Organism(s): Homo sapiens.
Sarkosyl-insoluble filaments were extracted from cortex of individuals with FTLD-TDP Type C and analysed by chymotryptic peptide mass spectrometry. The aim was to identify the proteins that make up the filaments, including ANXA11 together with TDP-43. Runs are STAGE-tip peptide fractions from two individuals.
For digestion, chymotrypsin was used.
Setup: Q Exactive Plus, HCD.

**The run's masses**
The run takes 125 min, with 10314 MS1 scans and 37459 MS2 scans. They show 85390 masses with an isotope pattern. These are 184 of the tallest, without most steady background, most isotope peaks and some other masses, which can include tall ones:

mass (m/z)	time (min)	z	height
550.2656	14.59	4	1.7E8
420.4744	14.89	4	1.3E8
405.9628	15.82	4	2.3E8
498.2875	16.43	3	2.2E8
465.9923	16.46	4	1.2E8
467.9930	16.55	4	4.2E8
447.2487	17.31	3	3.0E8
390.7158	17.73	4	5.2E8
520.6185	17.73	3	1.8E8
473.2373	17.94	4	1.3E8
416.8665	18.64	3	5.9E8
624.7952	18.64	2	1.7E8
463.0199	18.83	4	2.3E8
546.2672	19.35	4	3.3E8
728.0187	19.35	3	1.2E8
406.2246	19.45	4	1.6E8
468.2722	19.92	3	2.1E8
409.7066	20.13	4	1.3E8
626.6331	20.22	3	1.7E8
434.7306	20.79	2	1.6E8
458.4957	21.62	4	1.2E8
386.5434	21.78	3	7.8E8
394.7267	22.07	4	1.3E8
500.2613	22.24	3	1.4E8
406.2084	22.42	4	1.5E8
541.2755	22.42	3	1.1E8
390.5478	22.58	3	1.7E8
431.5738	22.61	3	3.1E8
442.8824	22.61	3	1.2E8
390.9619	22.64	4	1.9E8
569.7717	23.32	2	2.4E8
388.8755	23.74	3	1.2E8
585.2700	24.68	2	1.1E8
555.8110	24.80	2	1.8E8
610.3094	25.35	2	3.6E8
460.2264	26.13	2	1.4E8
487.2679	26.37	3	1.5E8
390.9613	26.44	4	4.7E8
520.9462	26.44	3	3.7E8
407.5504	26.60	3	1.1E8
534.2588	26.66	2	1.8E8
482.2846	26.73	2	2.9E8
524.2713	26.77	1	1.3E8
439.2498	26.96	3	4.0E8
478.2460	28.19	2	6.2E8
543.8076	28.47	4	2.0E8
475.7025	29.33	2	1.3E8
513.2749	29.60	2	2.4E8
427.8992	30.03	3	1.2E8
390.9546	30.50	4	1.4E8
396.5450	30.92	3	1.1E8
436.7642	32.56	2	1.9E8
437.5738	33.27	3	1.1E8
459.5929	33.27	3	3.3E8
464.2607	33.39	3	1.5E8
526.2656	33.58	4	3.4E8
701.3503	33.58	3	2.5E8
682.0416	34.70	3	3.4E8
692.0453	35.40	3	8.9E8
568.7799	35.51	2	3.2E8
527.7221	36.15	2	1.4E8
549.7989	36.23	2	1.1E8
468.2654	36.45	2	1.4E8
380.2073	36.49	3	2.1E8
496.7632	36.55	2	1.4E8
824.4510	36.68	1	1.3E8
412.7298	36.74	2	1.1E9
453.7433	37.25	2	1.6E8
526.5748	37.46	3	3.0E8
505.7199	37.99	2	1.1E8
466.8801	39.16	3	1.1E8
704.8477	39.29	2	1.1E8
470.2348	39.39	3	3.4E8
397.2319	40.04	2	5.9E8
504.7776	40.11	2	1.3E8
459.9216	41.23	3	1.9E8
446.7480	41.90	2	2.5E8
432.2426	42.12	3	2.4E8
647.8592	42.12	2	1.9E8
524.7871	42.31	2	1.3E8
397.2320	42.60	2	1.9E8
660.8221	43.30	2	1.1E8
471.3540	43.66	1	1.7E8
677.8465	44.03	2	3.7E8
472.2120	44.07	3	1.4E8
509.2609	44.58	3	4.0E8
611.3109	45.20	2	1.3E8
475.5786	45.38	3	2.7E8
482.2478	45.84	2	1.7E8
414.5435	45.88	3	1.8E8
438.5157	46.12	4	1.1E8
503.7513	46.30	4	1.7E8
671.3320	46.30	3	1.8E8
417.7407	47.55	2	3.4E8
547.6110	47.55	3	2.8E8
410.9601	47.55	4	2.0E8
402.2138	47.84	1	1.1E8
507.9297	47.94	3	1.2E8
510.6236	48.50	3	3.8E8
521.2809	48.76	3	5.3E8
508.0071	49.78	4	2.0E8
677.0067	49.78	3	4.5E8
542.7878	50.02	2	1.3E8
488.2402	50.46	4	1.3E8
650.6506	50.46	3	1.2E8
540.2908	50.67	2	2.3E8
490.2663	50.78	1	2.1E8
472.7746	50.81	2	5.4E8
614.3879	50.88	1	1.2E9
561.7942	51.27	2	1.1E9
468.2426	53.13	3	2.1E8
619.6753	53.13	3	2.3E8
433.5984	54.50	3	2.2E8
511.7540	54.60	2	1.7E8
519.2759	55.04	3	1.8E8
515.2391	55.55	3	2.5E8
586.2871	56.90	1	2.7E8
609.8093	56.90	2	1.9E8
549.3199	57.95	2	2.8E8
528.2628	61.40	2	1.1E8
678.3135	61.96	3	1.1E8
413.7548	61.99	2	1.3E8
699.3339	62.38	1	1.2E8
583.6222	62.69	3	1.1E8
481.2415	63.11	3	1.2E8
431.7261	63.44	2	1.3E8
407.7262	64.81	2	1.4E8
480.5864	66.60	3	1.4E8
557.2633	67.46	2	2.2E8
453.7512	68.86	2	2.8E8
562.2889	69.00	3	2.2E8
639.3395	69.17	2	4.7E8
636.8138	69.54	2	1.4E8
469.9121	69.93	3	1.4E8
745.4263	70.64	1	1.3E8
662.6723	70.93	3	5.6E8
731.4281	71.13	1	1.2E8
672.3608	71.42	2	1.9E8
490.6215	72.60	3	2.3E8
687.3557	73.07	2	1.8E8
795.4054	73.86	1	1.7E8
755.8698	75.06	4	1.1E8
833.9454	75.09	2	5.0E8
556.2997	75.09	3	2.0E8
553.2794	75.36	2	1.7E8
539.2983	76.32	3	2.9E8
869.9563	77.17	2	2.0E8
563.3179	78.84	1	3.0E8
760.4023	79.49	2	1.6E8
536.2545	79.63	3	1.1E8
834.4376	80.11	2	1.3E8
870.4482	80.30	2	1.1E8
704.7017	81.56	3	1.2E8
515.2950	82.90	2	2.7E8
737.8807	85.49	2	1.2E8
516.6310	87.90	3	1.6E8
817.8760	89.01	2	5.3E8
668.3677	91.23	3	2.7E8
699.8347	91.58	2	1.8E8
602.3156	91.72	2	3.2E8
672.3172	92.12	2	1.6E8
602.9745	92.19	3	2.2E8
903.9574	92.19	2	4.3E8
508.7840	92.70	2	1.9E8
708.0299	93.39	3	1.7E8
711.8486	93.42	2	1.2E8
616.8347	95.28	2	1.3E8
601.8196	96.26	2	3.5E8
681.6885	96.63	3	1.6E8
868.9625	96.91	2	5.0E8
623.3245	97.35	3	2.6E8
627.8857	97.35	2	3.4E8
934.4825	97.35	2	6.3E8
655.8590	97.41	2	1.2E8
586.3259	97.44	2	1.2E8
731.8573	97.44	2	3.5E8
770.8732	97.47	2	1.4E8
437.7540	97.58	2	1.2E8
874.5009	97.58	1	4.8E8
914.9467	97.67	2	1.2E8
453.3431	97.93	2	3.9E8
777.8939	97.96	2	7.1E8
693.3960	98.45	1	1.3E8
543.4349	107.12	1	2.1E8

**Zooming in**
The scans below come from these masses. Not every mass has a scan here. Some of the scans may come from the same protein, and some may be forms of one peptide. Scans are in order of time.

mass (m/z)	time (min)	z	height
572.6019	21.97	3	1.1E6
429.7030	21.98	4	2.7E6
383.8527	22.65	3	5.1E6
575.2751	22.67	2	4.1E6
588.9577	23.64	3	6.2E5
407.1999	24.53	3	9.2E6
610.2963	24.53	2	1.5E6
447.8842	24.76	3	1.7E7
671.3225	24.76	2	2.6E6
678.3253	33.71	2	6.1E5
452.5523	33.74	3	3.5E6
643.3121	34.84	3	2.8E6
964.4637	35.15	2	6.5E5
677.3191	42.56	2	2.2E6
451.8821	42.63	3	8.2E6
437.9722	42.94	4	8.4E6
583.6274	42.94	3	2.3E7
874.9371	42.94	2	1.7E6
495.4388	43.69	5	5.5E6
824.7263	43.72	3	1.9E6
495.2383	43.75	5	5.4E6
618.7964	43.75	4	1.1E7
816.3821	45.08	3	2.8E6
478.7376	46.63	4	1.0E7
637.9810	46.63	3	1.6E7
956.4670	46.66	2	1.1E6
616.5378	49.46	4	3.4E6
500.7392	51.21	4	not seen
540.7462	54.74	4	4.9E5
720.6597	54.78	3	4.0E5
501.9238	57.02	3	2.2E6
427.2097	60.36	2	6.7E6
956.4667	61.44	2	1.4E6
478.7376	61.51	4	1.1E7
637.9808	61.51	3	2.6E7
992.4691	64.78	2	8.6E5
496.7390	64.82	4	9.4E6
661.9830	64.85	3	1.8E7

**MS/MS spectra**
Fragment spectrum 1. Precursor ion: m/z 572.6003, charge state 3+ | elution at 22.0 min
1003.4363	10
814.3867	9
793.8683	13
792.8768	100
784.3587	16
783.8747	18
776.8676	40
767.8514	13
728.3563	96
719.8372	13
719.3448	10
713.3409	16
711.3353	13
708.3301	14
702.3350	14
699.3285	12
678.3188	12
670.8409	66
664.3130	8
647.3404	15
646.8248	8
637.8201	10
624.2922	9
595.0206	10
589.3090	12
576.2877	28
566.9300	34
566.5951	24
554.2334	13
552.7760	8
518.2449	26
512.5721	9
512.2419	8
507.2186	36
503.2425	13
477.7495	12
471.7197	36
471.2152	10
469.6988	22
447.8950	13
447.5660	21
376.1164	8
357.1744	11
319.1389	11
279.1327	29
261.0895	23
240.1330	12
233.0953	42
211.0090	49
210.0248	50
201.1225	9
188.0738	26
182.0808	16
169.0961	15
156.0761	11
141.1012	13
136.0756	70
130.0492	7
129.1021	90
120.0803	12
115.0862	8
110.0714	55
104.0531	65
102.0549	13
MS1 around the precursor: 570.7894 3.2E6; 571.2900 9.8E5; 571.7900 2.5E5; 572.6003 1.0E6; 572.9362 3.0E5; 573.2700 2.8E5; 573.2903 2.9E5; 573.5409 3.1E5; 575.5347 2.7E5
Putative peptide: MEDLREQTHTRHY
Confidence in the match: secure, 99%
Other candidates: n/a
Annotation: 182.08: y(1)+, 319.14: y(2)+, 576.29: y(4)+, 713.34: y(5)+, 357.17: y(5)++, 814.39: y(6)+, 670.84: y(10)++, 447.57: y(10)+++, 728.36: y(11)++, 792.88: y(12)++, 261.09: b(2)+, 376.12: b(3)+, 1003.44: b(8)+, 699.33: b(11)++, 767.85: b(12)++, 719.34: y(11)-H2O++, 719.84: y(11)-NH3++, 783.87: y(12)-H2O++, 784.36: y(12)-NH3++, 233.10: a(2)+, 566.60: parent-H2O+++, 566.93: parent-NH3+++, 102.05: E immonium, 104.05: M immonium, 110.07: H immonium, 136.08: Y immonium

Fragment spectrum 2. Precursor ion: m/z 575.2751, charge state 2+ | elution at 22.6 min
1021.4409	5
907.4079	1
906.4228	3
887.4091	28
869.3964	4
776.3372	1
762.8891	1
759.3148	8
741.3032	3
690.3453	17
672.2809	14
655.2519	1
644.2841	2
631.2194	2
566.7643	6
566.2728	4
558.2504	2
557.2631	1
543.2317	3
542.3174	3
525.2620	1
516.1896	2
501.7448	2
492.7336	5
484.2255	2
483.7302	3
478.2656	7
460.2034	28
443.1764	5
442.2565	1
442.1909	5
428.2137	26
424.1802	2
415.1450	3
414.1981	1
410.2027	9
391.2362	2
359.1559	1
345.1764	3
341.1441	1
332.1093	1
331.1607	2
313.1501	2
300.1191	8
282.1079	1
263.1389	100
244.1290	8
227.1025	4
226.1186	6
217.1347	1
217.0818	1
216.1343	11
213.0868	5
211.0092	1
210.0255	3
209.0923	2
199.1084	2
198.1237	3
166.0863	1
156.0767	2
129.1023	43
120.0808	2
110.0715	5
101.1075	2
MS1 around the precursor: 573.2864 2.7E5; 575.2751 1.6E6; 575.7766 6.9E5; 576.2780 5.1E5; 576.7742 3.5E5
Putative peptide: KDTDPDSKPF
Confidence in the match: secure, 99%
Other candidates: n/a
Annotation: 166.09: y(1)+, 263.14: y(2)+, 391.24: y(3)+, 478.27: y(4)+, 690.35: y(6)+, 906.42: y(8)+, 1021.44: y(9)+, 244.13: b(2)+, 345.18: b(3)+, 460.20: b(4)+, 672.28: b(6)+, 759.31: b(7)+, 887.41: b(8)+, 492.73: b(9)++, 226.12: b(2)-H2O+, 227.10: b(2)-NH3+, 442.19: b(4)-H2O+, 443.18: b(4)-NH3+, 655.25: b(6)-NH3+, 741.30: b(7)-H2O+, 869.40: b(8)-H2O+, 483.73: b(9)-H2O++, 484.23: b(9)-NH3++, 101.11: a(1)+, 216.13: a(2)+, 644.28: a(6)+, 566.27: parent-H2O++, 566.76: parent-NH3++, 213.09: internal-DP, 217.08: internal-DT, 282.11: internal-PDS-H2O, 300.12: internal-PDS, 313.15: internal-DSK-H2O, 331.16: internal-DSK, 332.11: internal-DTD, 415.15: internal-DPDS, 428.21: internal-PDSK, 120.08: F immonium

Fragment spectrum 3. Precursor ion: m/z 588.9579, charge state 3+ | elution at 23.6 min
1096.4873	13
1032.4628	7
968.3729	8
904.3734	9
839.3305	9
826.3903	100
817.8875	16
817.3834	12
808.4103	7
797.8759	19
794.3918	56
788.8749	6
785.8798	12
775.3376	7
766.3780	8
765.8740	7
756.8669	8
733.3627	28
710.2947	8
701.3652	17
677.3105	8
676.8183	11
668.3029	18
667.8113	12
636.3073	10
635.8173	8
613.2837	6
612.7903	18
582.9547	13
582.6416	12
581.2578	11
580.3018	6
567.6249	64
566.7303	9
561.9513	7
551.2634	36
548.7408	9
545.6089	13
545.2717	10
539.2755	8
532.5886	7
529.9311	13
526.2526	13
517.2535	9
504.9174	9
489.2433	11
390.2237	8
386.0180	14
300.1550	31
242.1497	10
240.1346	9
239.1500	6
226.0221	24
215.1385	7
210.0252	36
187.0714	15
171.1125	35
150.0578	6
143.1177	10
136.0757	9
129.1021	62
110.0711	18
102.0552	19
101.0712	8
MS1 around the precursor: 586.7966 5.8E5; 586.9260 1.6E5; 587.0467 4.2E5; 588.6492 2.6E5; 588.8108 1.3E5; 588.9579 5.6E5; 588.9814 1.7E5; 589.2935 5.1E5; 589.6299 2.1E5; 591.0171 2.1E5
Putative peptide: LGELQKKEEEM(+15.99)RQM
Confidence in the match: secure, 98%
Other candidates: n/a
Annotation: 150.06: y(1)+, 581.26: y(4)+, 710.29: y(5)+, 839.33: y(6)+, 968.37: y(7)+, 1096.49: y(8)+, 548.74: y(8)++, 612.79: y(9)++, 676.82: y(10)++, 733.36: y(11)++, 489.24: y(11)+++, 797.88: y(12)++, 826.39: y(13)++, 551.26: y(13)+++, 171.11: b(2)+, 300.16: b(3)+, 808.41: b(13)++, 517.25: y(4)-CH4SO+, 775.34: y(6)-CH4SO+, 667.81: y(10)-H2O++, 668.30: y(10)-NH3++, 701.37: y(11)-CH4SO++, 788.87: y(12)-H2O++, 794.39: y(13)-CH4SO++, 817.38: y(13)-H2O++, 817.89: y(13)-NH3++, 143.12: a(2)+, 567.62: parent-CH4SO+++, 582.95: parent-H2O+++, 101.07: Q immonium, 102.06: E immonium

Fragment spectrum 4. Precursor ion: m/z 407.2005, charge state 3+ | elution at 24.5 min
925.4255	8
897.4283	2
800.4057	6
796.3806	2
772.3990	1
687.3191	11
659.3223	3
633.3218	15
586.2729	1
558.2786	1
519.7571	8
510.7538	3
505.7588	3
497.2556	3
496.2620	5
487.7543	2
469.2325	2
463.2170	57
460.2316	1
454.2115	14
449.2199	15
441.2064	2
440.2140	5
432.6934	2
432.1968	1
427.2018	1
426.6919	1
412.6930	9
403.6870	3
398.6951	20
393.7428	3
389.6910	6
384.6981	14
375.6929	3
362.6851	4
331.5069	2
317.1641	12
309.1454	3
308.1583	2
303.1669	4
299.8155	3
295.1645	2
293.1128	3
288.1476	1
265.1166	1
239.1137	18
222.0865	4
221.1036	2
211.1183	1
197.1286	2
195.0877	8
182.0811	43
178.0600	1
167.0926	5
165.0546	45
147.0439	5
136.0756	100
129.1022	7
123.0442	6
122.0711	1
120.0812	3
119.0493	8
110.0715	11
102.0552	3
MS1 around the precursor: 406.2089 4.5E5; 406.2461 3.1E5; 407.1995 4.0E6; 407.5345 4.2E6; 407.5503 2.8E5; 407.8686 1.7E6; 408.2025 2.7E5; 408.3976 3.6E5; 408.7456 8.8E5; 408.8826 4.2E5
Putative peptide: THTRHYELY
Confidence in the match: secure, 99%
Other candidates: n/a
Annotation: 182.08: y(1)+, 295.16: y(2)+, 239.11: b(2)+, 496.26: b(4)+, 633.32: b(5)+, 317.16: b(5)++, 796.38: b(6)+, 398.70: b(6)++, 925.43: b(7)+, 463.22: b(7)++, 519.76: b(8)++, 221.10: b(2)-H2O+, 308.16: b(5)-H2O++, 389.69: b(6)-H2O++, 454.21: b(7)-H2O++, 510.75: b(8)-H2O++, 211.12: a(2)+, 897.43: a(7)+, 265.12: internal-YE-CO, 293.11: internal-YE, 558.28: internal-TRHY, 586.27: internal-RHYE, 102.06: E immonium, 110.07: H immonium, 136.08: Y immonium

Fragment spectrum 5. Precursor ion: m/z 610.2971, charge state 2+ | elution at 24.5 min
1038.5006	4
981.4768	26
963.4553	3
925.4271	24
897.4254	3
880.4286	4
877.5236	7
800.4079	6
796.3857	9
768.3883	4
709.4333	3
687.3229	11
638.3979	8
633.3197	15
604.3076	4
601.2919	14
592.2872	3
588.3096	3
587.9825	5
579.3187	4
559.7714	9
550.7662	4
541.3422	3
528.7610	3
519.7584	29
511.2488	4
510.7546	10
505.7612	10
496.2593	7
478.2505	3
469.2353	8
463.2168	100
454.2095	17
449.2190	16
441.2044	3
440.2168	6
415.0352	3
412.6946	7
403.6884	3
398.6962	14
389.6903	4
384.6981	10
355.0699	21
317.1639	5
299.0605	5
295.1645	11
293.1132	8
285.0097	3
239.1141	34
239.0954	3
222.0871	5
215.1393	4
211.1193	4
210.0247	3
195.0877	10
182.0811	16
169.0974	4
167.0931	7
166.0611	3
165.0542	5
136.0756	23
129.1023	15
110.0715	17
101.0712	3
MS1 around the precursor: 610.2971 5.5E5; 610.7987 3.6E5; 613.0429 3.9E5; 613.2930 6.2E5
The same neutral mass as scan 4, in a different charge state and at about the same time. Recurring here: scan 4's b(5)++, b(6)+, b(6)++, b(7)+, b(7)++, b(8)++, y(1)+ and y(2)+.
Putative peptide: THTRHYELY
Confidence in the match: secure, 99%
Other candidates: n/a
Annotation: 182.08: y(1)+, 295.16: y(2)+, 880.43: y(6)+, 981.48: y(7)+, 559.77: y(8)++, 239.11: b(2)+, 496.26: b(4)+, 633.32: b(5)+, 317.16: b(5)++, 796.39: b(6)+, 398.70: b(6)++, 925.43: b(7)+, 463.22: b(7)++, 1038.50: b(8)+, 519.76: b(8)++, 550.77: y(8)-H2O++, 478.25: b(4)-H2O+, 389.69: b(6)-H2O++, 454.21: b(7)-H2O++, 510.75: b(8)-H2O++, 511.25: b(8)-NH3++, 211.12: a(2)+, 768.39: a(6)+, 897.43: a(7)+, 601.29: parent-H2O++, 293.11: internal-YE, 110.07: H immonium, 136.08: Y immonium

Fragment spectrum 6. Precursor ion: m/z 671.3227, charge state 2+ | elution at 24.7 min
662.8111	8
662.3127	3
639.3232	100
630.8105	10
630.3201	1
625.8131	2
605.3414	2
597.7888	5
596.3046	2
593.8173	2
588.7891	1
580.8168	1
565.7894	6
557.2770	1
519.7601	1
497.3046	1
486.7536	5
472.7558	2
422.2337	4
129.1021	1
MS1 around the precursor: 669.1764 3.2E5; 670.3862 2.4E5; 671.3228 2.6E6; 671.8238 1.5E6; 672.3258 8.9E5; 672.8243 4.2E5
Putative peptide: RRC(+57.02)KLEEM(+15.99)GF
Confidence in the match: probable, 90%
Other candidates: n/a
Annotation: 422.23: b(6)++, 486.75: b(7)++, 588.79: b(9)++, 639.32: parent-CH4SO++, 662.31: parent-H2O++, 662.81: parent-NH3++

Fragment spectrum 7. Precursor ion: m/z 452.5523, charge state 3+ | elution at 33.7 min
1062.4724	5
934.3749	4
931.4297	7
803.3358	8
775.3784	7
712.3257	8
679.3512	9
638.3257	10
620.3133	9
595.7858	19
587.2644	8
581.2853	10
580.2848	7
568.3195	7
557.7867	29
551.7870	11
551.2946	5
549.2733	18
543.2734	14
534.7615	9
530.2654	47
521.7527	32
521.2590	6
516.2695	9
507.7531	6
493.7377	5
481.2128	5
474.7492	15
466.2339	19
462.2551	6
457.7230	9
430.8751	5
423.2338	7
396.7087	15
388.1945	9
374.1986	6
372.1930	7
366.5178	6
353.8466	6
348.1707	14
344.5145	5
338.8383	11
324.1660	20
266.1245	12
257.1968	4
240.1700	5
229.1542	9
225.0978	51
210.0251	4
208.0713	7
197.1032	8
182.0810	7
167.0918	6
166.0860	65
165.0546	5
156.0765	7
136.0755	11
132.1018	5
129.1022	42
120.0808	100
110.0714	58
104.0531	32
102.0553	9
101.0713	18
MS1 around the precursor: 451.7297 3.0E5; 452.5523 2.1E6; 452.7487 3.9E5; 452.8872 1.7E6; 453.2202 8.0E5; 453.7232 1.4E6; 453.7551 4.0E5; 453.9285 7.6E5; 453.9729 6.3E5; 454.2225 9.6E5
Putative peptide: KKEEEMRQMF
Confidence in the match: secure, 99%
Other candidates: n/a
Annotation: 166.09: y(1)+, 581.29: y(4)+, 712.33: y(5)+, 257.20: b(2)+, 129.10: b(2)++, 466.23: b(7)++, 530.27: b(8)++, 595.79: b(9)++, 240.17: b(2)-NH3+, 457.72: b(7)-NH3++, 521.26: b(8)-H2O++, 521.75: b(8)-NH3++, 101.07: Q immonium, 102.06: E immonium, 104.05: M immonium, 120.08: F immonium

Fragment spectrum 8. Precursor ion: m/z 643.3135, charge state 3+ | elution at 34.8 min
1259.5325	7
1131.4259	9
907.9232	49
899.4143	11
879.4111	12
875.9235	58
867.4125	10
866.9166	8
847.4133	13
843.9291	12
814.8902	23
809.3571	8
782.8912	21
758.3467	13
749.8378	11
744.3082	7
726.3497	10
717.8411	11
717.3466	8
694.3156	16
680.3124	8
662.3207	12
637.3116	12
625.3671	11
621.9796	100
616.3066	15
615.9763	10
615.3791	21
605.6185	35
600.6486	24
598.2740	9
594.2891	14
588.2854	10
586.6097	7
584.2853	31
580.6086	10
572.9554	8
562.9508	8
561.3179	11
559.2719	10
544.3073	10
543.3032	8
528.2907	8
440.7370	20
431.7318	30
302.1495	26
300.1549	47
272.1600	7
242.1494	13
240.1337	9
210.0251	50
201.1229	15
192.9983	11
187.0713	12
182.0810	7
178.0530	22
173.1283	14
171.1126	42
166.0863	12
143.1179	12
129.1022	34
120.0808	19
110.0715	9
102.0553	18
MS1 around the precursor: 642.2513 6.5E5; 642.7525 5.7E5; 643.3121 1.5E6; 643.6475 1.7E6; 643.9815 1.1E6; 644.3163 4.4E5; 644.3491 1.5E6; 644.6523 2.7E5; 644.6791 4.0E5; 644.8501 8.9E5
Compared with scan 3, the neutral mass is about 163.07 Da heavier. The peaks in common include scan 3's b(2)+ and b(3)+. Moved by the same mass, divided by the ion's charge: scan 3's y(4)+ to 744.31 (y(5)+ here), y(7)+ to 1131.43 (y(8)+ here), y(8)+ to 1259.53 (y(9)+ here), y(9)++ to 694.32 (y(10)++ here), y(10)++ to 758.35 (y(11)++ here).
Putative peptide: LGELQKKEEEM(+15.99)RQM(+15.99)F
Confidence in the match: secure, 99%
Other candidates: n/a
Annotation: 166.09: y(1)+, 744.31: y(5)+, 1131.43: y(8)+, 1259.53: y(9)+, 694.32: y(10)++, 758.35: y(11)++, 814.89: y(12)++, 879.41: y(13)++, 586.61: y(13)+++, 907.92: y(14)++, 605.62: y(14)+++, 171.11: b(2)+, 300.15: b(3)+, 528.29: b(9)++, 680.31: y(5)-CH4SO+, 809.36: y(6)-CH4SO+, 662.32: y(10)-CH4SO++, 726.35: y(11)-CH4SO++, 749.84: y(11)-NH3++, 782.89: y(12)-CH4SO++, 847.41: y(13)-CH4SO++, 875.92: y(14)-CH4SO++, 899.41: y(14)-NH3++, 143.12: a(2)+, 272.16: a(3)+, 621.98: parent-CH4SO+++, 637.31: parent-H2O+++, 102.06: E immonium, 120.08: F immonium

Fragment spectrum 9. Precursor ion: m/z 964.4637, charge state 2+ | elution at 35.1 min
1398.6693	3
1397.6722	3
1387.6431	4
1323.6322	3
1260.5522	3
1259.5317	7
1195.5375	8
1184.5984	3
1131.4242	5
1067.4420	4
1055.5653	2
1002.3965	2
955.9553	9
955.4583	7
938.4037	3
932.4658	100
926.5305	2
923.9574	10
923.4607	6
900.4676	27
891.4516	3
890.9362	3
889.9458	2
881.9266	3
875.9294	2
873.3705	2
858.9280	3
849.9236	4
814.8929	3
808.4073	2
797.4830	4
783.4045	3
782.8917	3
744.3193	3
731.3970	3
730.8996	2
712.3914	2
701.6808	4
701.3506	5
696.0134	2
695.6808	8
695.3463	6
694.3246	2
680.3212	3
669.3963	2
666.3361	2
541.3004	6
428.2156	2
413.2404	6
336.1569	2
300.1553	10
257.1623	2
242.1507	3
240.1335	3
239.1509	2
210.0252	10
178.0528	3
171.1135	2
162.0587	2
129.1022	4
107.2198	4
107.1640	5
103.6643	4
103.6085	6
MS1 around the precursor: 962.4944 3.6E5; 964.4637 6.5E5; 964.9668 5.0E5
The same neutral mass as scan 8, at another charge and at about the same time. Recurring here: scan 8's b(2)+, b(3)+, y(5)+, y(8)+, y(9)+, y(10)++ and y(12)++.
Putative peptide: LGELQKKEEEM(+15.99)RQM(+15.99)F
Confidence in the match: secure, 99%
Other candidates: n/a
Annotation: 744.32: y(5)+, 873.37: y(6)+, 1002.40: y(7)+, 1131.42: y(8)+, 1259.53: y(9)+, 1387.64: y(10)+, 694.32: y(10)++, 814.89: y(12)++, 171.11: b(2)+, 300.16: b(3)+, 413.24: b(4)+, 541.30: b(5)+, 669.40: b(6)+, 797.48: b(7)+, 926.53: b(8)+, 1055.57: b(9)+, 1184.60: b(10)+, 666.34: b(11)++, 808.41: b(13)++, 881.93: b(14)++, 680.32: y(5)-CH4SO+, 938.40: y(7)-CH4SO+, 1067.44: y(8)-CH4SO+, 1195.54: y(9)-CH4SO+, 1323.63: y(10)-CH4SO+, 782.89: y(12)-CH4SO++, 932.47: parent-CH4SO++, 955.46: parent-H2O++, 955.96: parent-NH3++, 428.22: internal-GELQ

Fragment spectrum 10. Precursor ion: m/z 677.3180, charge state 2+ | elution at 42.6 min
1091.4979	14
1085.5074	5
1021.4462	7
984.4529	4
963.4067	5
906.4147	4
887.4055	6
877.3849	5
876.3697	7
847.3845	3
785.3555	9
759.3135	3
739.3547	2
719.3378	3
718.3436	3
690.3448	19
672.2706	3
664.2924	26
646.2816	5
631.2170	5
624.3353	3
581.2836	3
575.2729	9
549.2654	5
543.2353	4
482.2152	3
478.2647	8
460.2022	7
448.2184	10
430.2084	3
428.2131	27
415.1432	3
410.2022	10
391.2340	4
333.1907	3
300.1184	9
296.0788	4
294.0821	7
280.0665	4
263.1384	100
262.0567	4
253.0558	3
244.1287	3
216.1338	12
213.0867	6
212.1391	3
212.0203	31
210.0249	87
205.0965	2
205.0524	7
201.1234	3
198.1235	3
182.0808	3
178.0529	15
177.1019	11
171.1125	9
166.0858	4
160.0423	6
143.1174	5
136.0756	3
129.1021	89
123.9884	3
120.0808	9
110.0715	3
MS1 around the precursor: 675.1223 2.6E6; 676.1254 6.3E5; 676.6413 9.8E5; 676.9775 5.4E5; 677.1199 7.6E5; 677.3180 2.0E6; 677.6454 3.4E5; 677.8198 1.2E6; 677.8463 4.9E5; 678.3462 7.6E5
Relative to scan 2, the neutral mass is about 204.09 Da heavier. Recurring here: scan 2's y(1)+, y(2)+, y(3)+, y(4)+, y(6)+, y(8)+ and y(9)+. Shifted by that mass: scan 2's b(2)+ to 448.22 (b(4)+ here), b(3)+ to 549.27 (b(5)+ here), b(4)+ to 664.29 (b(6)+ here), b(6)+ to 876.37 (b(8)+ here), b(7)+ to 963.41 (b(9)+ here).
Putative peptide: GFKDTDPDSKPF
Confidence in the match: secure, 99%
Other candidates: n/a
Annotation: 166.09: y(1)+, 263.14: y(2)+, 391.23: y(3)+, 478.26: y(4)+, 690.34: y(6)+, 906.41: y(8)+, 1021.45: y(9)+, 575.27: y(10)++, 205.10: b(2)+, 333.19: b(3)+, 448.22: b(4)+, 549.27: b(5)+, 664.29: b(6)+, 876.37: b(8)+, 963.41: b(9)+, 1091.50: b(10)+, 430.21: b(4)-H2O+, 646.28: b(6)-H2O+, 177.10: a(2)+, 300.12: internal-PDS, 415.14: internal-DPDS, 428.21: internal-PDSK, 460.20: internal-KDTD, 120.08: F immonium

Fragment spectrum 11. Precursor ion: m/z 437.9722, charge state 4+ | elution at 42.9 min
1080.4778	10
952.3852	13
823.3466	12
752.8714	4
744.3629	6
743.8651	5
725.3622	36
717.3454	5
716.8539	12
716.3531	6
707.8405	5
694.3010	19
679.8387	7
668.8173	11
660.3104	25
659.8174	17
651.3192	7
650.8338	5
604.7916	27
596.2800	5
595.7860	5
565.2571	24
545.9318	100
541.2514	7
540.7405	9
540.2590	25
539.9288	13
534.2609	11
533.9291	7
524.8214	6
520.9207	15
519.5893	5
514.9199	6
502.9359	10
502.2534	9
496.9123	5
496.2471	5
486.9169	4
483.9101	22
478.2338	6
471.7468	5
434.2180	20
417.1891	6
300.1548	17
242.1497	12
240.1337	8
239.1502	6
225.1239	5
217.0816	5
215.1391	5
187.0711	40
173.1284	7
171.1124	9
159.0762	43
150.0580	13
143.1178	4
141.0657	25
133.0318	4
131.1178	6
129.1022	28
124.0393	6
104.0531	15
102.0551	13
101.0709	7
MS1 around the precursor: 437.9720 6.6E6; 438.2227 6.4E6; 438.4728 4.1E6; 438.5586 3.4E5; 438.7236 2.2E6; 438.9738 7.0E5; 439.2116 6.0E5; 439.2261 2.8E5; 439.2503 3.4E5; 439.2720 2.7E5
Relative to scan 3, this peptide measures about 15.99 Da lighter. The peaks in common include scan 3's b(2)+, b(3)+ and y(1)+. Moved by the same mass: that scan's y(4)+ to 565.26, y(5)+ to 694.30, y(6)+ to 823.35, y(7)+ to 952.39, y(8)+ to 1080.48.
Putative peptide: LGELQKKEEEMRQM
Confidence in the match: secure, 99%
Other candidates: n/a
Annotation: 150.06: y(1)+, 434.22: y(3)+, 565.26: y(4)+, 694.30: y(5)+, 823.35: y(6)+, 952.39: y(7)+, 1080.48: y(8)+, 540.74: y(8)++, 604.79: y(9)++, 668.82: y(10)++, 725.36: y(11)++, 483.91: y(11)+++, 545.93: y(13)+++, 171.11: b(2)+, 300.15: b(3)+, 417.19: y(3)-NH3+, 595.79: y(9)-H2O++, 596.28: y(9)-NH3++, 659.82: y(10)-H2O++, 660.31: y(10)-NH3++, 716.35: y(11)-H2O++, 716.85: y(11)-NH3++, 143.12: a(2)+, 159.08: internal-GE-CO, 187.07: internal-GE, 242.15: internal-LQ, 101.07: Q immonium, 102.06: E immonium, 104.05: M immonium

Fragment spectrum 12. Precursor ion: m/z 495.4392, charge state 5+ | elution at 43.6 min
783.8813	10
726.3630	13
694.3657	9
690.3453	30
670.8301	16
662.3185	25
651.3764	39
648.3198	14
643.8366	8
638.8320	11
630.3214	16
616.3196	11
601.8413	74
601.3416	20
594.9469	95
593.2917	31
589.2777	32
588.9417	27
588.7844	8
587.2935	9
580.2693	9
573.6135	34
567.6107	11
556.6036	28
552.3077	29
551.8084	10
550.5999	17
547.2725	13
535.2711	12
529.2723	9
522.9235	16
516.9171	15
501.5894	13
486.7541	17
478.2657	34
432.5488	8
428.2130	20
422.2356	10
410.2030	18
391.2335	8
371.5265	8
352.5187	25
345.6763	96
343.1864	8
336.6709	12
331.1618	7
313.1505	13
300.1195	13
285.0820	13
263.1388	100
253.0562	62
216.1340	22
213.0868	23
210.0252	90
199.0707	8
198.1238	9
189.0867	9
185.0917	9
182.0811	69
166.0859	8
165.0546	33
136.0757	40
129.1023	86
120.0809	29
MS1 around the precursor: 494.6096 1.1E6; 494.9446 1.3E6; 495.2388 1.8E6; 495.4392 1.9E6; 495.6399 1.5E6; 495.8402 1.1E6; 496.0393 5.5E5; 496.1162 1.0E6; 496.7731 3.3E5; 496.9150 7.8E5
Putative peptide: RRC(+57.02)KLEEM(+15.99)GFKDTDPDSKPF via the M+1 peak
Confidence in the match: secure, 99%
Other candidates: n/a
Annotation: 166.09: y(1)+, 263.14: y(2)+, 391.23: y(3)+, 478.27: y(4)+, 593.29: y(5)+, 690.35: y(6)+, 345.68: y(6)++, 422.24: b(6)++, 486.75: b(7)++, 588.78: b(9)++, 662.32: b(10)++, 726.36: b(11)++, 783.88: b(12)++, 522.92: b(12)+++, 556.60: b(13)+++, 594.95: b(14)+++, 336.67: y(6)-H2O++, 580.27: b(9)-NH3++, 300.12: internal-PDS, 313.15: internal-DSK-H2O, 331.16: internal-DSK, 428.21: internal-PDSK, 120.08: F immonium

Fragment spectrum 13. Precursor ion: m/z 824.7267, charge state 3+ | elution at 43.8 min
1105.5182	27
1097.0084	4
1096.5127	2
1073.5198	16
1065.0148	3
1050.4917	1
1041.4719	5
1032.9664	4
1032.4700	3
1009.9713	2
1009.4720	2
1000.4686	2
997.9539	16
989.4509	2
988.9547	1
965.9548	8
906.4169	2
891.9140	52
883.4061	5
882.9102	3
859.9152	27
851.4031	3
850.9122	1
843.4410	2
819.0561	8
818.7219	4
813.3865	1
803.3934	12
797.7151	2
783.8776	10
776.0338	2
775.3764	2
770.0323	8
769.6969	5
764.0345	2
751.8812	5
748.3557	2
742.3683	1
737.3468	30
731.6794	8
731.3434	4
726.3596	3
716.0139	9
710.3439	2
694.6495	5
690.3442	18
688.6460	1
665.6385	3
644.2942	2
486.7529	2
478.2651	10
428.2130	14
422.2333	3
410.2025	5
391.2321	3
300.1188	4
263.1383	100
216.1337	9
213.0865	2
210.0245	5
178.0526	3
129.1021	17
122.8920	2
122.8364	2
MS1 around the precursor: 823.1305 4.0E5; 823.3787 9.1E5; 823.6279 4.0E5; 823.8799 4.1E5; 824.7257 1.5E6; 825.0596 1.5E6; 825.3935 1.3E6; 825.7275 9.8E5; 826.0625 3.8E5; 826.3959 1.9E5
Relative to scan 10, this peptide measures about 1118.54 Da heavier. The peaks in common include scan 10's y(2)+, y(3)+, y(4)+, y(6)+ and y(8)+.
Putative peptide: RRC(+57.02)KLEEM(+15.99)GFKDTDPDSKPF
Confidence in the match: probable, 90%
Other candidates: n/a
Annotation: 263.14: y(2)+, 391.23: y(3)+, 478.27: y(4)+, 690.34: y(6)+, 906.42: y(8)+, 1000.47: y(17)++, 422.23: b(6)++, 486.75: b(7)++, 726.36: b(11)++, 783.88: b(12)++, 891.91: b(14)++, 997.95: b(16)++, 1041.47: b(17)++, 1105.52: b(18)++, 882.91: b(14)-H2O++, 883.41: b(14)-NH3++, 988.95: b(16)-H2O++, 1032.47: b(17)-H2O++, 1096.51: b(18)-H2O++, 1097.01: b(18)-NH3++, 803.39: parent-CH4SO+++, 818.72: parent-H2O+++, 819.06: parent-NH3+++, 213.09: internal-DP, 216.13: internal-SK, 300.12: internal-PDS, 428.21: internal-PDSK, 989.45: b(16)-H2O++ isotope, 1032.97: b(17)-H2O++ isotope

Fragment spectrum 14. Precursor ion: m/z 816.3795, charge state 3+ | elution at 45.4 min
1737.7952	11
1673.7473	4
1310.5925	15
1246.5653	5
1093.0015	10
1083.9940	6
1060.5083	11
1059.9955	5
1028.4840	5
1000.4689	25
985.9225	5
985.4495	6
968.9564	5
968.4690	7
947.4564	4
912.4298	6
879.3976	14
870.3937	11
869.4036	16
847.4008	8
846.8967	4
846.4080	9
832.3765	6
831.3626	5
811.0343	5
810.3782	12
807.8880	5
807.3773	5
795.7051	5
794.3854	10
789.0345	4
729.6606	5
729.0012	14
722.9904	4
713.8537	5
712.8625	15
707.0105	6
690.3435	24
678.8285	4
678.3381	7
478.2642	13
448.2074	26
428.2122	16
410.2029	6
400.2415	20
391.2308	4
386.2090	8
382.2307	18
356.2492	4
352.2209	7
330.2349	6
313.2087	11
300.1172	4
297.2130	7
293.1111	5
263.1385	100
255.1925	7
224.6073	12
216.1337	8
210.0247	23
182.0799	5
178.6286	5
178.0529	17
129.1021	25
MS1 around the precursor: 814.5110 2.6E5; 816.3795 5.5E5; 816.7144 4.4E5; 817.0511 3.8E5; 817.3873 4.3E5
Putative peptide: RRC(+47.98)KLEEMGFKDTDPDSKPF
Confidence in the match: outside chance, 30%
Other candidates: n/a
Annotation: 263.14: y(2)+, 391.23: y(3)+, 478.26: y(4)+, 690.34: y(6)+, 313.21: b(2)+, 713.85: b(11)++, 879.40: b(14)++, 1093.00: b(18)++, 870.39: b(14)-H2O++, 1083.99: b(18)-H2O++, 810.38: parent-H2O+++, 300.12: internal-PDS, 428.21: internal-PDSK

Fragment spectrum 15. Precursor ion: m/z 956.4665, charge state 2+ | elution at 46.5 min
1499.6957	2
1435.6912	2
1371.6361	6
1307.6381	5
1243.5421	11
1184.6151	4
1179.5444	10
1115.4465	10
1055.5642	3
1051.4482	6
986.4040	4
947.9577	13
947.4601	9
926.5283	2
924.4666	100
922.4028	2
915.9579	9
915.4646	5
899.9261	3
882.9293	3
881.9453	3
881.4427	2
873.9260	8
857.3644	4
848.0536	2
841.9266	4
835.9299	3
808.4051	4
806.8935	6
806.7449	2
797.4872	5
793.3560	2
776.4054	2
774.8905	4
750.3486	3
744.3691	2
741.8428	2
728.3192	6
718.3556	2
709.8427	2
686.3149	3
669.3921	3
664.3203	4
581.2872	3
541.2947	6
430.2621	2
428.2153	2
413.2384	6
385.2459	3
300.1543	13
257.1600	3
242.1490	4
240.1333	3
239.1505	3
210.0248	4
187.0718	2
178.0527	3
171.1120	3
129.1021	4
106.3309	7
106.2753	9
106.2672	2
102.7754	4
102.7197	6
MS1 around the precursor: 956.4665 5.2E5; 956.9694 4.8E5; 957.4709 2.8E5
Against scan 9, the neutral mass is about 15.99 Da lighter. The peaks in common include scan 9's b(4)+, b(5)+, b(6)+, b(7)+, b(8)+, b(9)+, b(10)+ and b(13)++. Shifted by that mass, divided by the ion's charge: that scan's b(14)++ to 873.93, y(5)+ to 728.32, y(6)+ to 857.36, y(7)+ to 986.40, y(8)+ to 1115.45.
Putative peptide: LGELQKKEEEM(+15.99)RQMF
Confidence in the match: secure, 99%
Other candidates: n/a
Annotation: 581.29: y(4)+, 728.32: y(5)+, 857.36: y(6)+, 986.40: y(7)+, 1115.45: y(8)+, 1243.54: y(9)+, 1371.64: y(10)+, 686.31: y(10)++, 1499.70: y(11)+, 750.35: y(11)++, 806.89: y(12)++, 899.93: y(14)++, 171.11: b(2)+, 300.15: b(3)+, 413.24: b(4)+, 541.29: b(5)+, 669.39: b(6)+, 797.49: b(7)+, 926.53: b(8)+, 1055.56: b(9)+, 1184.62: b(10)+, 808.41: b(13)++, 873.93: b(14)++, 664.32: y(5)-CH4SO+, 922.40: y(7)-CH4SO+, 1051.45: y(8)-CH4SO+, 1179.54: y(9)-CH4SO+, 1307.64: y(10)-CH4SO+, 1435.69: y(11)-CH4SO+, 718.36: y(11)-CH4SO++, 741.84: y(11)-NH3++, 774.89: y(12)-CH4SO++, 385.25: a(4)+, 924.47: parent-CH4SO++, 947.46: parent-H2O++, 947.96: parent-NH3++, 428.22: internal-GELQ

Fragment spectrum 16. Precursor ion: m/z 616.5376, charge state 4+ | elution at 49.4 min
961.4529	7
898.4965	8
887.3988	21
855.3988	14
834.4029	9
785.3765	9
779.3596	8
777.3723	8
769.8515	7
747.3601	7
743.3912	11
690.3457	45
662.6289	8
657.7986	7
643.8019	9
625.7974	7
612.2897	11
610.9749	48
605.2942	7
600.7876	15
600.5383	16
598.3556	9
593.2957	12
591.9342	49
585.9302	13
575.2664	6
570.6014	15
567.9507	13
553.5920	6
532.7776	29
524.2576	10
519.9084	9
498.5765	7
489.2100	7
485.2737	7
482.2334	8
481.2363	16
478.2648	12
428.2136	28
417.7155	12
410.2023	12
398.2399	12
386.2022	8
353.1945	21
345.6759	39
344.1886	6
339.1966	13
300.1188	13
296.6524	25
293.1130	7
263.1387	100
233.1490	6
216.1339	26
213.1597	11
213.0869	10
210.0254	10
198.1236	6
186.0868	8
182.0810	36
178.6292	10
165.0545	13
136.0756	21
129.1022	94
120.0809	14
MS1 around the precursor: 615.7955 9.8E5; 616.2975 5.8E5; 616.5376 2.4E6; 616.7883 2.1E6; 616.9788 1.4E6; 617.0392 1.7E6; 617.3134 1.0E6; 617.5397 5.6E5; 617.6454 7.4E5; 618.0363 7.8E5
Compared with scan 13, the neutral mass is about 9.04 Da lighter. Recurring here: scan 13's y(2)+, y(4)+ and y(6)+. Shifted by that mass, divided by the ion's charge: scan 13's b(6)++ to 417.72, b(7)++ to 482.23, b(12)++ to 779.36, b(14)++ to 887.40.
Putative peptide: RRC(+47.98)KLEEM(+15.99)GFKDTDPDSKPF
Confidence in the match: favoured, 80%
Other candidates: n/a
Annotation: 263.14: y(2)+, 478.26: y(4)+, 593.30: y(5)+, 690.35: y(6)+, 345.68: y(6)++, 296.65: b(4)++, 353.19: b(5)++, 417.72: b(6)++, 482.23: b(7)++, 657.80: b(10)++, 779.36: b(12)++, 519.91: b(12)+++, 553.59: b(13)+++, 887.40: b(14)++, 591.93: b(14)+++, 662.63: b(16)+++, 344.19: b(5)-H2O++, 600.54: parent-CH4SO++++, 300.12: internal-PDS, 428.21: internal-PDSK, 120.08: F immonium, 600.79: parent-CH4SO++++ isotope

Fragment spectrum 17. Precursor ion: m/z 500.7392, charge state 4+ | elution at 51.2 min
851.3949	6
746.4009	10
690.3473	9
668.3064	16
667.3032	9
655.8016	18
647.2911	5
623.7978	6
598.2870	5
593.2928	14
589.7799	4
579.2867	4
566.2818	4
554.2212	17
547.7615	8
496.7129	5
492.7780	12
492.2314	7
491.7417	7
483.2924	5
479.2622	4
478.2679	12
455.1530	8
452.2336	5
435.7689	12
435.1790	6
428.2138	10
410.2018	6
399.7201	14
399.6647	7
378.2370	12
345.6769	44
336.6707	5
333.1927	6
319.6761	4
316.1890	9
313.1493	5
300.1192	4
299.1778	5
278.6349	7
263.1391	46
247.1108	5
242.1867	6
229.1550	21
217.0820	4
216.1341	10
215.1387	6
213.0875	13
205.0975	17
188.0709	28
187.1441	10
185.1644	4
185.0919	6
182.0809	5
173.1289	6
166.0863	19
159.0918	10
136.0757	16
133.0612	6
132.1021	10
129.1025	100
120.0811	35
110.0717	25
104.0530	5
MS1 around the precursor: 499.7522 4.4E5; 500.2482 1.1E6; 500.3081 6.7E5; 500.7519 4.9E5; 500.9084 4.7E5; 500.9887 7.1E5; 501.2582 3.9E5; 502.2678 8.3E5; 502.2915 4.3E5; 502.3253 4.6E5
Compared with scan 13, the neutral mass is about 472.23 Da lighter. Shared peaks include that scan's y(2)+, y(4)+ and y(6)+. Moved by the same mass, divided by the ion's charge: that scan's b(12)++ to 547.76 (b(9)++ here), b(14)++ to 655.80 (b(11)++ here).
Putative peptide: KLEEM(+15.99)GFKDTDPDSKPF
Confidence in the match: secure, 99%
Other candidates: n/a
Annotation: 166.09: y(1)+, 263.14: y(2)+, 478.27: y(4)+, 593.29: y(5)+, 690.35: y(6)+, 345.68: y(6)++, 242.19: b(2)+, 851.39: b(7)+, 547.76: b(9)++, 598.29: b(10)++, 655.80: b(11)++, 336.67: y(6)-H2O++, 589.78: b(10)-NH3++, 647.29: b(11)-NH3++, 300.12: internal-PDS, 333.19: internal-GFK, 428.21: internal-PDSK, 104.05: M immonium, 120.08: F immonium

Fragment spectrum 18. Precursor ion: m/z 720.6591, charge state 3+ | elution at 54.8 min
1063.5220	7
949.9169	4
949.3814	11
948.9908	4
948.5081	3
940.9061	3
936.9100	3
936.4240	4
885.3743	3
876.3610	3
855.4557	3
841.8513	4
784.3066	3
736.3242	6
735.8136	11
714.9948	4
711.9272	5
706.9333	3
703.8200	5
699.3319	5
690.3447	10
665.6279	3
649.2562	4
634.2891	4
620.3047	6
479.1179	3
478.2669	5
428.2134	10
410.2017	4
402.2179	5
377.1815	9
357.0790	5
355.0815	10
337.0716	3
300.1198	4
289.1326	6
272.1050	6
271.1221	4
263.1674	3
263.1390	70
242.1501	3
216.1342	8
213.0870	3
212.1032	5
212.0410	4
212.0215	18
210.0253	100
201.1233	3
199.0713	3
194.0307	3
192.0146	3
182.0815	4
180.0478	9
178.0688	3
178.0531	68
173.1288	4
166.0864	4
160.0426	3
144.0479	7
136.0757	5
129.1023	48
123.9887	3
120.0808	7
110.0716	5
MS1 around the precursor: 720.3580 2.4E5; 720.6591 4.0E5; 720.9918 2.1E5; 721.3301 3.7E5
Against scan 17, this peptide measures about 160.03 Da heavier. Shared peaks include that scan's y(1)+, y(2)+, y(4)+ and y(6)+. Shifted by that mass, divided by the ion's charge: scan 17's b(2)+ to 402.22 (b(3)+ here), b(11)++ to 735.81 (b(12)++ here).
Putative peptide: C(+57.02)KLEEM(+15.99)GFKDTDPDSKPF
Confidence in the match: probable, 90%
Other candidates: n/a
Annotation: 166.09: y(1)+, 263.14: y(2)+, 478.27: y(4)+, 690.34: y(6)+, 936.42: y(16)++, 289.13: b(2)+, 402.22: b(3)+, 735.81: b(12)++, 841.85: b(14)++, 885.37: b(15)++, 271.12: b(2)-H2O+, 272.11: b(2)-NH3+, 876.36: b(15)-H2O++, 940.91: b(16)-NH3++, 300.12: internal-PDS, 428.21: internal-PDSK, 120.08: F immonium

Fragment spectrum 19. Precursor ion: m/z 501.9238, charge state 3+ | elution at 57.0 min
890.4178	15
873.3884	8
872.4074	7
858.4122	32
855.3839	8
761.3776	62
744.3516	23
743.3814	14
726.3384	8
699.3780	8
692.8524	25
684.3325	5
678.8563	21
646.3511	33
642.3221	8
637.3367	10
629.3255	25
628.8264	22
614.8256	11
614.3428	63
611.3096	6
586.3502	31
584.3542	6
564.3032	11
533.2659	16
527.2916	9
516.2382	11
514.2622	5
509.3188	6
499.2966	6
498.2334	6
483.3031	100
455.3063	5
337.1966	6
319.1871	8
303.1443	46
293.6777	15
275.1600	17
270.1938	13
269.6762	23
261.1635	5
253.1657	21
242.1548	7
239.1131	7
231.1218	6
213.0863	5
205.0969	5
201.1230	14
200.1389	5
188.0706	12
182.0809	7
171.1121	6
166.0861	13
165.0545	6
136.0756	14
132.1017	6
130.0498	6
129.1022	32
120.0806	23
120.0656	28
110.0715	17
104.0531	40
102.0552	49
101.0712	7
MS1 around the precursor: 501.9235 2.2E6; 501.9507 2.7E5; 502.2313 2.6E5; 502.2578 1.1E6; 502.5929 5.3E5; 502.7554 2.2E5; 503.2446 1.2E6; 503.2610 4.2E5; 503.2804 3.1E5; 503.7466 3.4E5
Putative peptide: IRVNMEDLREQT
Confidence in the match: secure, 99%
Other candidates: n/a
Annotation: 120.07: y(1)+, 533.27: y(4)+, 646.35: y(5)+, 761.38: y(6)+, 890.42: y(7)+, 270.19: b(2)+, 483.30: b(4)+, 242.15: b(4)++, 614.34: b(5)+, 743.38: b(6)+, 858.41: b(7)+, 564.30: b(9)++, 628.83: b(10)++, 692.85: b(11)++, 102.06: y(1)-H2O+, 516.24: y(4)-NH3+, 629.33: y(5)-NH3+, 744.35: y(6)-NH3+, 872.41: y(7)-H2O+, 873.39: y(7)-NH3+, 253.17: b(2)-NH3+, 684.33: b(11)-NH3++, 455.31: a(4)+, 586.35: a(5)+, 514.26: internal-EDLR, 527.29: internal-LREQ, 101.07: Q immonium, 104.05: M immonium

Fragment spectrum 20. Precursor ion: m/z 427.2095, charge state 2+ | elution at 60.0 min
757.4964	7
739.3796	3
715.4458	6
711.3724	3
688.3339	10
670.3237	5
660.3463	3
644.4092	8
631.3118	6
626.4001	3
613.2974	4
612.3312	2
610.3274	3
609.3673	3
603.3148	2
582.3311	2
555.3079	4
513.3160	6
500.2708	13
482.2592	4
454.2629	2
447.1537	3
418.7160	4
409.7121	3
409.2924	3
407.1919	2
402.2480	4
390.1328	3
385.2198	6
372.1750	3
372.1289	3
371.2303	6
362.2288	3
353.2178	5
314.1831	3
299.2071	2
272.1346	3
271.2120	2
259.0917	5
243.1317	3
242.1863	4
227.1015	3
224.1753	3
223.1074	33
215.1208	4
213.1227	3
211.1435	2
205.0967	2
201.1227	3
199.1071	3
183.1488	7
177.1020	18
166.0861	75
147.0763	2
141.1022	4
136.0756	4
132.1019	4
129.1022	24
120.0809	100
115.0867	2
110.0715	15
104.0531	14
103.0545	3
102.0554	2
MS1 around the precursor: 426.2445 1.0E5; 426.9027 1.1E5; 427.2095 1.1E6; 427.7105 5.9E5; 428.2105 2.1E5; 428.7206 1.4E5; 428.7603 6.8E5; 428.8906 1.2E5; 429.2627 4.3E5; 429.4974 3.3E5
Putative peptide: KLEEMGF
Confidence in the match: secure, 99%
Other candidates: n/a
Annotation: 166.09: y(1)+, 223.11: y(2)+, 242.19: b(2)+, 371.23: b(3)+, 500.27: b(4)+, 631.31: b(5)+, 688.33: b(6)+, 205.10: y(2)-H2O+, 224.18: b(2)-H2O+, 353.22: b(3)-H2O+, 482.26: b(4)-H2O+, 613.30: b(5)-H2O+, 670.32: b(6)-H2O+, 603.31: a(5)+, 243.13: internal-LE, 259.09: internal-EE, 372.18: internal-LEE, 390.13: internal-EEM, 447.15: internal-EEMG, 102.06: E immonium, 104.05: M immonium, 120.08: F immonium

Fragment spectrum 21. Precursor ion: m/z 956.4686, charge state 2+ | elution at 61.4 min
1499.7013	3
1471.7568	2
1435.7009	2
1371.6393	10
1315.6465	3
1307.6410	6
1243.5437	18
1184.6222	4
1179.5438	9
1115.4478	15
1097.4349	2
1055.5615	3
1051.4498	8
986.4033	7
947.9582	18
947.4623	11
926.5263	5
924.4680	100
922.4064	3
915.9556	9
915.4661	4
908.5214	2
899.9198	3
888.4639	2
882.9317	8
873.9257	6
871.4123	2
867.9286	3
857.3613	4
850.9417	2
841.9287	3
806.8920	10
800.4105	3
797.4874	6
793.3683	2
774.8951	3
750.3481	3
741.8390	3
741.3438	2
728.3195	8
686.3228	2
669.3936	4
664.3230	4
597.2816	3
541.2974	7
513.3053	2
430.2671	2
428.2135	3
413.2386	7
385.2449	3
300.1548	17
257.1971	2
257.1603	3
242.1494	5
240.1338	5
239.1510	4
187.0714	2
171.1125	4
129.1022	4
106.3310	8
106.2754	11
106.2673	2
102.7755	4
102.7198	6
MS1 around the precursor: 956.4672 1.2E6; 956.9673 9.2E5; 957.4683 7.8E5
Same precursor as scan 15, but 15 min later. A modification may sit on another residue here, which would move the fragments between the two sites. Recurring here: scan 15's y(8)+, y(9)+, y(10)+, y(10)++, y(11)+, y(11)++, y(12)++ and y(14)++.
Putative peptide: LGELQKKEEEMRQM(+15.99)F
Confidence in the match: secure, 99%
Other candidates: n/a
Annotation: 597.28: y(4)+, 728.32: y(5)+, 857.36: y(6)+, 986.40: y(7)+, 1115.45: y(8)+, 1243.54: y(9)+, 1371.64: y(10)+, 686.32: y(10)++, 1499.70: y(11)+, 750.35: y(11)++, 806.89: y(12)++, 871.41: y(13)++, 899.92: y(14)++, 171.11: b(2)+, 300.15: b(3)+, 413.24: b(4)+, 541.30: b(5)+, 669.39: b(6)+, 797.49: b(7)+, 926.53: b(8)+, 1055.56: b(9)+, 1184.62: b(10)+, 1315.65: b(11)+, 1471.76: b(12)+, 800.41: b(13)++, 873.93: b(14)++, 664.32: y(5)-CH4SO+, 793.37: y(6)-CH4SO+, 922.41: y(7)-CH4SO+, 1051.45: y(8)-CH4SO+, 1097.43: y(8)-H2O+, 1179.54: y(9)-CH4SO+, 1307.64: y(10)-CH4SO+, 1435.70: y(11)-CH4SO+, 741.34: y(11)-H2O++, 741.84: y(11)-NH3++, 774.90: y(12)-CH4SO++, 867.93: y(14)-CH4SO++, 908.52: b(8)-H2O+, 385.24: a(4)+, 513.31: a(5)+, 924.47: parent-CH4SO++, 947.46: parent-H2O++, 947.96: parent-NH3++, 187.07: internal-GE, 242.15: internal-LQ, 257.16: internal-QK, 257.20: internal-KK, 428.21: internal-GELQ

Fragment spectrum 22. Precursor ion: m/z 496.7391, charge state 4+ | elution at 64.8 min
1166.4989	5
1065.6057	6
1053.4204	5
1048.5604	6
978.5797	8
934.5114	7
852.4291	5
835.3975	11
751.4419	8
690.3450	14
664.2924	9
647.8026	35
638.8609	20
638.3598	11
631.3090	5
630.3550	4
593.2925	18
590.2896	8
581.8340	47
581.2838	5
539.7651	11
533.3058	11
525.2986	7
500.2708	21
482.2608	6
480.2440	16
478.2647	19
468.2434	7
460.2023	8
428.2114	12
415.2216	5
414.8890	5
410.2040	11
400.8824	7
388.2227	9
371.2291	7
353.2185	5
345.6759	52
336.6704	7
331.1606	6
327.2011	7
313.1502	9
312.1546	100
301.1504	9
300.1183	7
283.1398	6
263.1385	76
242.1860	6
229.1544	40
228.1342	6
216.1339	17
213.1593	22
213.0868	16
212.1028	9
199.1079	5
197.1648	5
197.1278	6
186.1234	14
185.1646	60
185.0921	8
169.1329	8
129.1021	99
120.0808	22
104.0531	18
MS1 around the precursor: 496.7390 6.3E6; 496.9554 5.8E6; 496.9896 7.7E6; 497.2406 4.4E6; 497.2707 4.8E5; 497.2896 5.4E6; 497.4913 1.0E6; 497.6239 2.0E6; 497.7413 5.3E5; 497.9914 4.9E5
Relative to scan 17, the neutral mass is about 16.00 Da lighter. Shared peaks include scan 17's b(2)+, y(2)+, y(4)+, y(5)+, y(6)+ and y(6)++. Shifted by that mass, divided by the ion's charge: scan 17's b(7)+ to 835.40, b(9)++ to 539.77, b(10)++ to 590.29, b(11)++ to 647.80.
Putative peptide: KLEEMGFKDTDPDSKPF
Confidence in the match: secure, 99%
Other candidates: n/a
Annotation: 263.14: y(2)+, 478.26: y(4)+, 593.29: y(5)+, 690.35: y(6)+, 345.68: y(6)++, 242.19: b(2)+, 371.23: b(3)+, 500.27: b(4)+, 631.31: b(5)+, 835.40: b(7)+, 539.77: b(9)++, 590.29: b(10)++, 647.80: b(11)++, 336.67: y(6)-H2O++, 353.22: b(3)-H2O+, 581.28: b(10)-H2O++, 300.12: internal-PDS, 313.15: internal-DSK-H2O, 331.16: internal-DSK, 428.21: internal-PDSK, 460.20: internal-KDTD, 104.05: M immonium, 120.08: F immonium

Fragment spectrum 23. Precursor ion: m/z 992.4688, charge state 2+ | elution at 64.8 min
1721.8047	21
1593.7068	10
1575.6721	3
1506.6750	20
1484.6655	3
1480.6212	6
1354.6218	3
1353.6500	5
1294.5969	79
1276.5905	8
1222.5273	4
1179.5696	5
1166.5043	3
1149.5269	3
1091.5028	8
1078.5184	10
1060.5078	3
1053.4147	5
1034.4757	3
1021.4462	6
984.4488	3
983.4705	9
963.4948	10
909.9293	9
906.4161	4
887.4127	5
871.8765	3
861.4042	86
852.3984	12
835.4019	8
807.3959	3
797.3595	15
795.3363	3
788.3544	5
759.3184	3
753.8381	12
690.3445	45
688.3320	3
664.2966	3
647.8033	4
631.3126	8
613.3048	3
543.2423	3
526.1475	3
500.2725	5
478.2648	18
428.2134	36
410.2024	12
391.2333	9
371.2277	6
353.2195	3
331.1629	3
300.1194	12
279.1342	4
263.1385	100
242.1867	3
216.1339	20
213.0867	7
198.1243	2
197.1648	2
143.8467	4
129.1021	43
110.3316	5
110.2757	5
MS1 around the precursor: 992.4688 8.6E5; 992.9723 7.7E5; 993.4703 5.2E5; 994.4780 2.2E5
Same neutral mass as scan 22, at another charge and at about the same time. Recurring here: scan 22's b(3)+, b(4)+, b(5)+, b(7)+, b(11)++, y(2)+, y(4)+ and y(6)+.
Putative peptide: KLEEMGFKDTDPDSKPF
Confidence in the match: secure, 99%
Other candidates: n/a
Annotation: 263.14: y(2)+, 391.23: y(3)+, 478.26: y(4)+, 690.34: y(6)+, 906.42: y(8)+, 1021.45: y(9)+, 1149.53: y(10)+, 1484.67: y(13)+, 871.88: y(15)++, 242.19: b(2)+, 371.23: b(3)+, 500.27: b(4)+, 631.31: b(5)+, 688.33: b(6)+, 835.40: b(7)+, 963.49: b(8)+, 1078.52: b(9)+, 1179.57: b(10)+, 1294.60: b(11)+, 647.80: b(11)++, 1506.68: b(13)+, 753.84: b(13)++, 1593.71: b(14)+, 797.36: b(14)++, 1721.80: b(15)+, 861.40: b(15)++, 909.93: b(16)++, 353.22: b(3)-H2O+, 613.30: b(5)-H2O+, 1060.51: b(9)-H2O+, 1276.59: b(11)-H2O+, 852.40: b(15)-H2O++, 983.47: parent-H2O++, 198.12: internal-SK-H2O, 213.09: internal-DP, 216.13: internal-SK, 300.12: internal-PDS, 331.16: internal-DSK, 428.21: internal-PDSK

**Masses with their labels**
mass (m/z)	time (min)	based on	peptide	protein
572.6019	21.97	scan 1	MEDLREQTHTRHY	SEPTIN11 (or a close relative)
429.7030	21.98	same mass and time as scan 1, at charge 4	MEDLREQTHTRHY	SEPTIN11 (or a close relative)
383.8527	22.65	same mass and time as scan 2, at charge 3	KDTDPDSKPF	SEPTIN11 (or a close relative)
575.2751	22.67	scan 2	KDTDPDSKPF	SEPTIN11 (or a close relative)
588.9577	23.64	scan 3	LGELQKKEEEM(+15.99)RQM	SEPTIN11 (or a close relative)
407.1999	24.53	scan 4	THTRHYELY	SEPTIN11 (or a close relative)
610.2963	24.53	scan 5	THTRHYELY	SEPTIN11 (or a close relative)
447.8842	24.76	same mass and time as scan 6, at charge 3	RRC(+57.02)KLEEM(+15.99)GF	SEPTIN11 (or a close relative)
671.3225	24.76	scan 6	RRC(+57.02)KLEEM(+15.99)GF	SEPTIN11 (or a close relative)
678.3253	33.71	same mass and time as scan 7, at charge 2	KKEEEMRQMF	SEPTIN11 (or a close relative)
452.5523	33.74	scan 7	KKEEEMRQMF	SEPTIN11 (or a close relative)
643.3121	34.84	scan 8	LGELQKKEEEM(+15.99)RQM(+15.99)F	SEPTIN11 (or a close relative)
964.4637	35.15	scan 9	LGELQKKEEEM(+15.99)RQM(+15.99)F	SEPTIN11 (or a close relative)
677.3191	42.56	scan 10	GFKDTDPDSKPF	SEPTIN11 (or a close relative)
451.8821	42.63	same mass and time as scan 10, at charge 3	GFKDTDPDSKPF	SEPTIN11 (or a close relative)
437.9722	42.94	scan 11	LGELQKKEEEMRQM	SEPTIN11 (or a close relative)
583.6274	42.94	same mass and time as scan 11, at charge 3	LGELQKKEEEMRQM	SEPTIN11 (or a close relative)
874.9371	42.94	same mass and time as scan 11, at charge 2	LGELQKKEEEMRQM	SEPTIN11 (or a close relative)
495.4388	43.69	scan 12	RRC(+57.02)KLEEM(+15.99)GFKDTDPDSKPF via the M+1 peak	SEPTIN11 (or a close relative)
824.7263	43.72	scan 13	RRC(+57.02)KLEEM(+15.99)GFKDTDPDSKPF	SEPTIN11 (or a close relative)
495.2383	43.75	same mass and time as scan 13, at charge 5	RRC(+57.02)KLEEM(+15.99)GFKDTDPDSKPF	SEPTIN11 (or a close relative)
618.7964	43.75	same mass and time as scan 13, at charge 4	RRC(+57.02)KLEEM(+15.99)GFKDTDPDSKPF	SEPTIN11 (or a close relative)
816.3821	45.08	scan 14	RRC(+47.98)KLEEMGFKDTDPDSKPF (only a guess)	SEPTIN11 (or a close relative), if the peptide is right
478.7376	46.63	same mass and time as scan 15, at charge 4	LGELQKKEEEM(+15.99)RQMF	SEPTIN11 (or a close relative)
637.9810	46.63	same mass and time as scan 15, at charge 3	LGELQKKEEEM(+15.99)RQMF	SEPTIN11 (or a close relative)
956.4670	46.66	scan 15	LGELQKKEEEM(+15.99)RQMF	SEPTIN11 (or a close relative)
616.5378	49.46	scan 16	RRC(+47.98)KLEEM(+15.99)GFKDTDPDSKPF (uncertain)	SEPTIN11 (or a close relative), if the peptide is right
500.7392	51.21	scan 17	KLEEM(+15.99)GFKDTDPDSKPF	SEPTIN11 (or a close relative)
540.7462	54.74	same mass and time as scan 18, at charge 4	C(+57.02)KLEEM(+15.99)GFKDTDPDSKPF	SEPTIN11 (or a close relative)
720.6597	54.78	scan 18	C(+57.02)KLEEM(+15.99)GFKDTDPDSKPF	SEPTIN11 (or a close relative)
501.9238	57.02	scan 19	IRVNMEDLREQT	SEPTIN11 (or a close relative)
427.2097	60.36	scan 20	KLEEMGF	SEPTIN11 (or a close relative)
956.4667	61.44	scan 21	LGELQKKEEEMRQM(+15.99)F	SEPTIN11 (or a close relative)
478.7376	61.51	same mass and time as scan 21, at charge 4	LGELQKKEEEMRQM(+15.99)F	SEPTIN11 (or a close relative)
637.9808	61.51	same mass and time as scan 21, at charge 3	LGELQKKEEEMRQM(+15.99)F	SEPTIN11 (or a close relative)
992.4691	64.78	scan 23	KLEEMGFKDTDPDSKPF	SEPTIN11 (or a close relative)
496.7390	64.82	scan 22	KLEEMGFKDTDPDSKPF	SEPTIN11 (or a close relative)
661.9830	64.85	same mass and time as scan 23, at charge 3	KLEEMGFKDTDPDSKPF	SEPTIN11 (or a close relative)

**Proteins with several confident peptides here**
- Scans 1, 2, 3, 4, 5, 6, 7, 8, 9, 10, 11, 12, 13, 15, 17, 18, 19, 20, 21, 22 and 23: 13 peptides of Septin-11 (SEPTIN11, Q9NVA2). These scans cover residues 278-317 and 331-345 of its 429 residues. Each could also come from a close relative. Scans 14 and 16 may belong here too.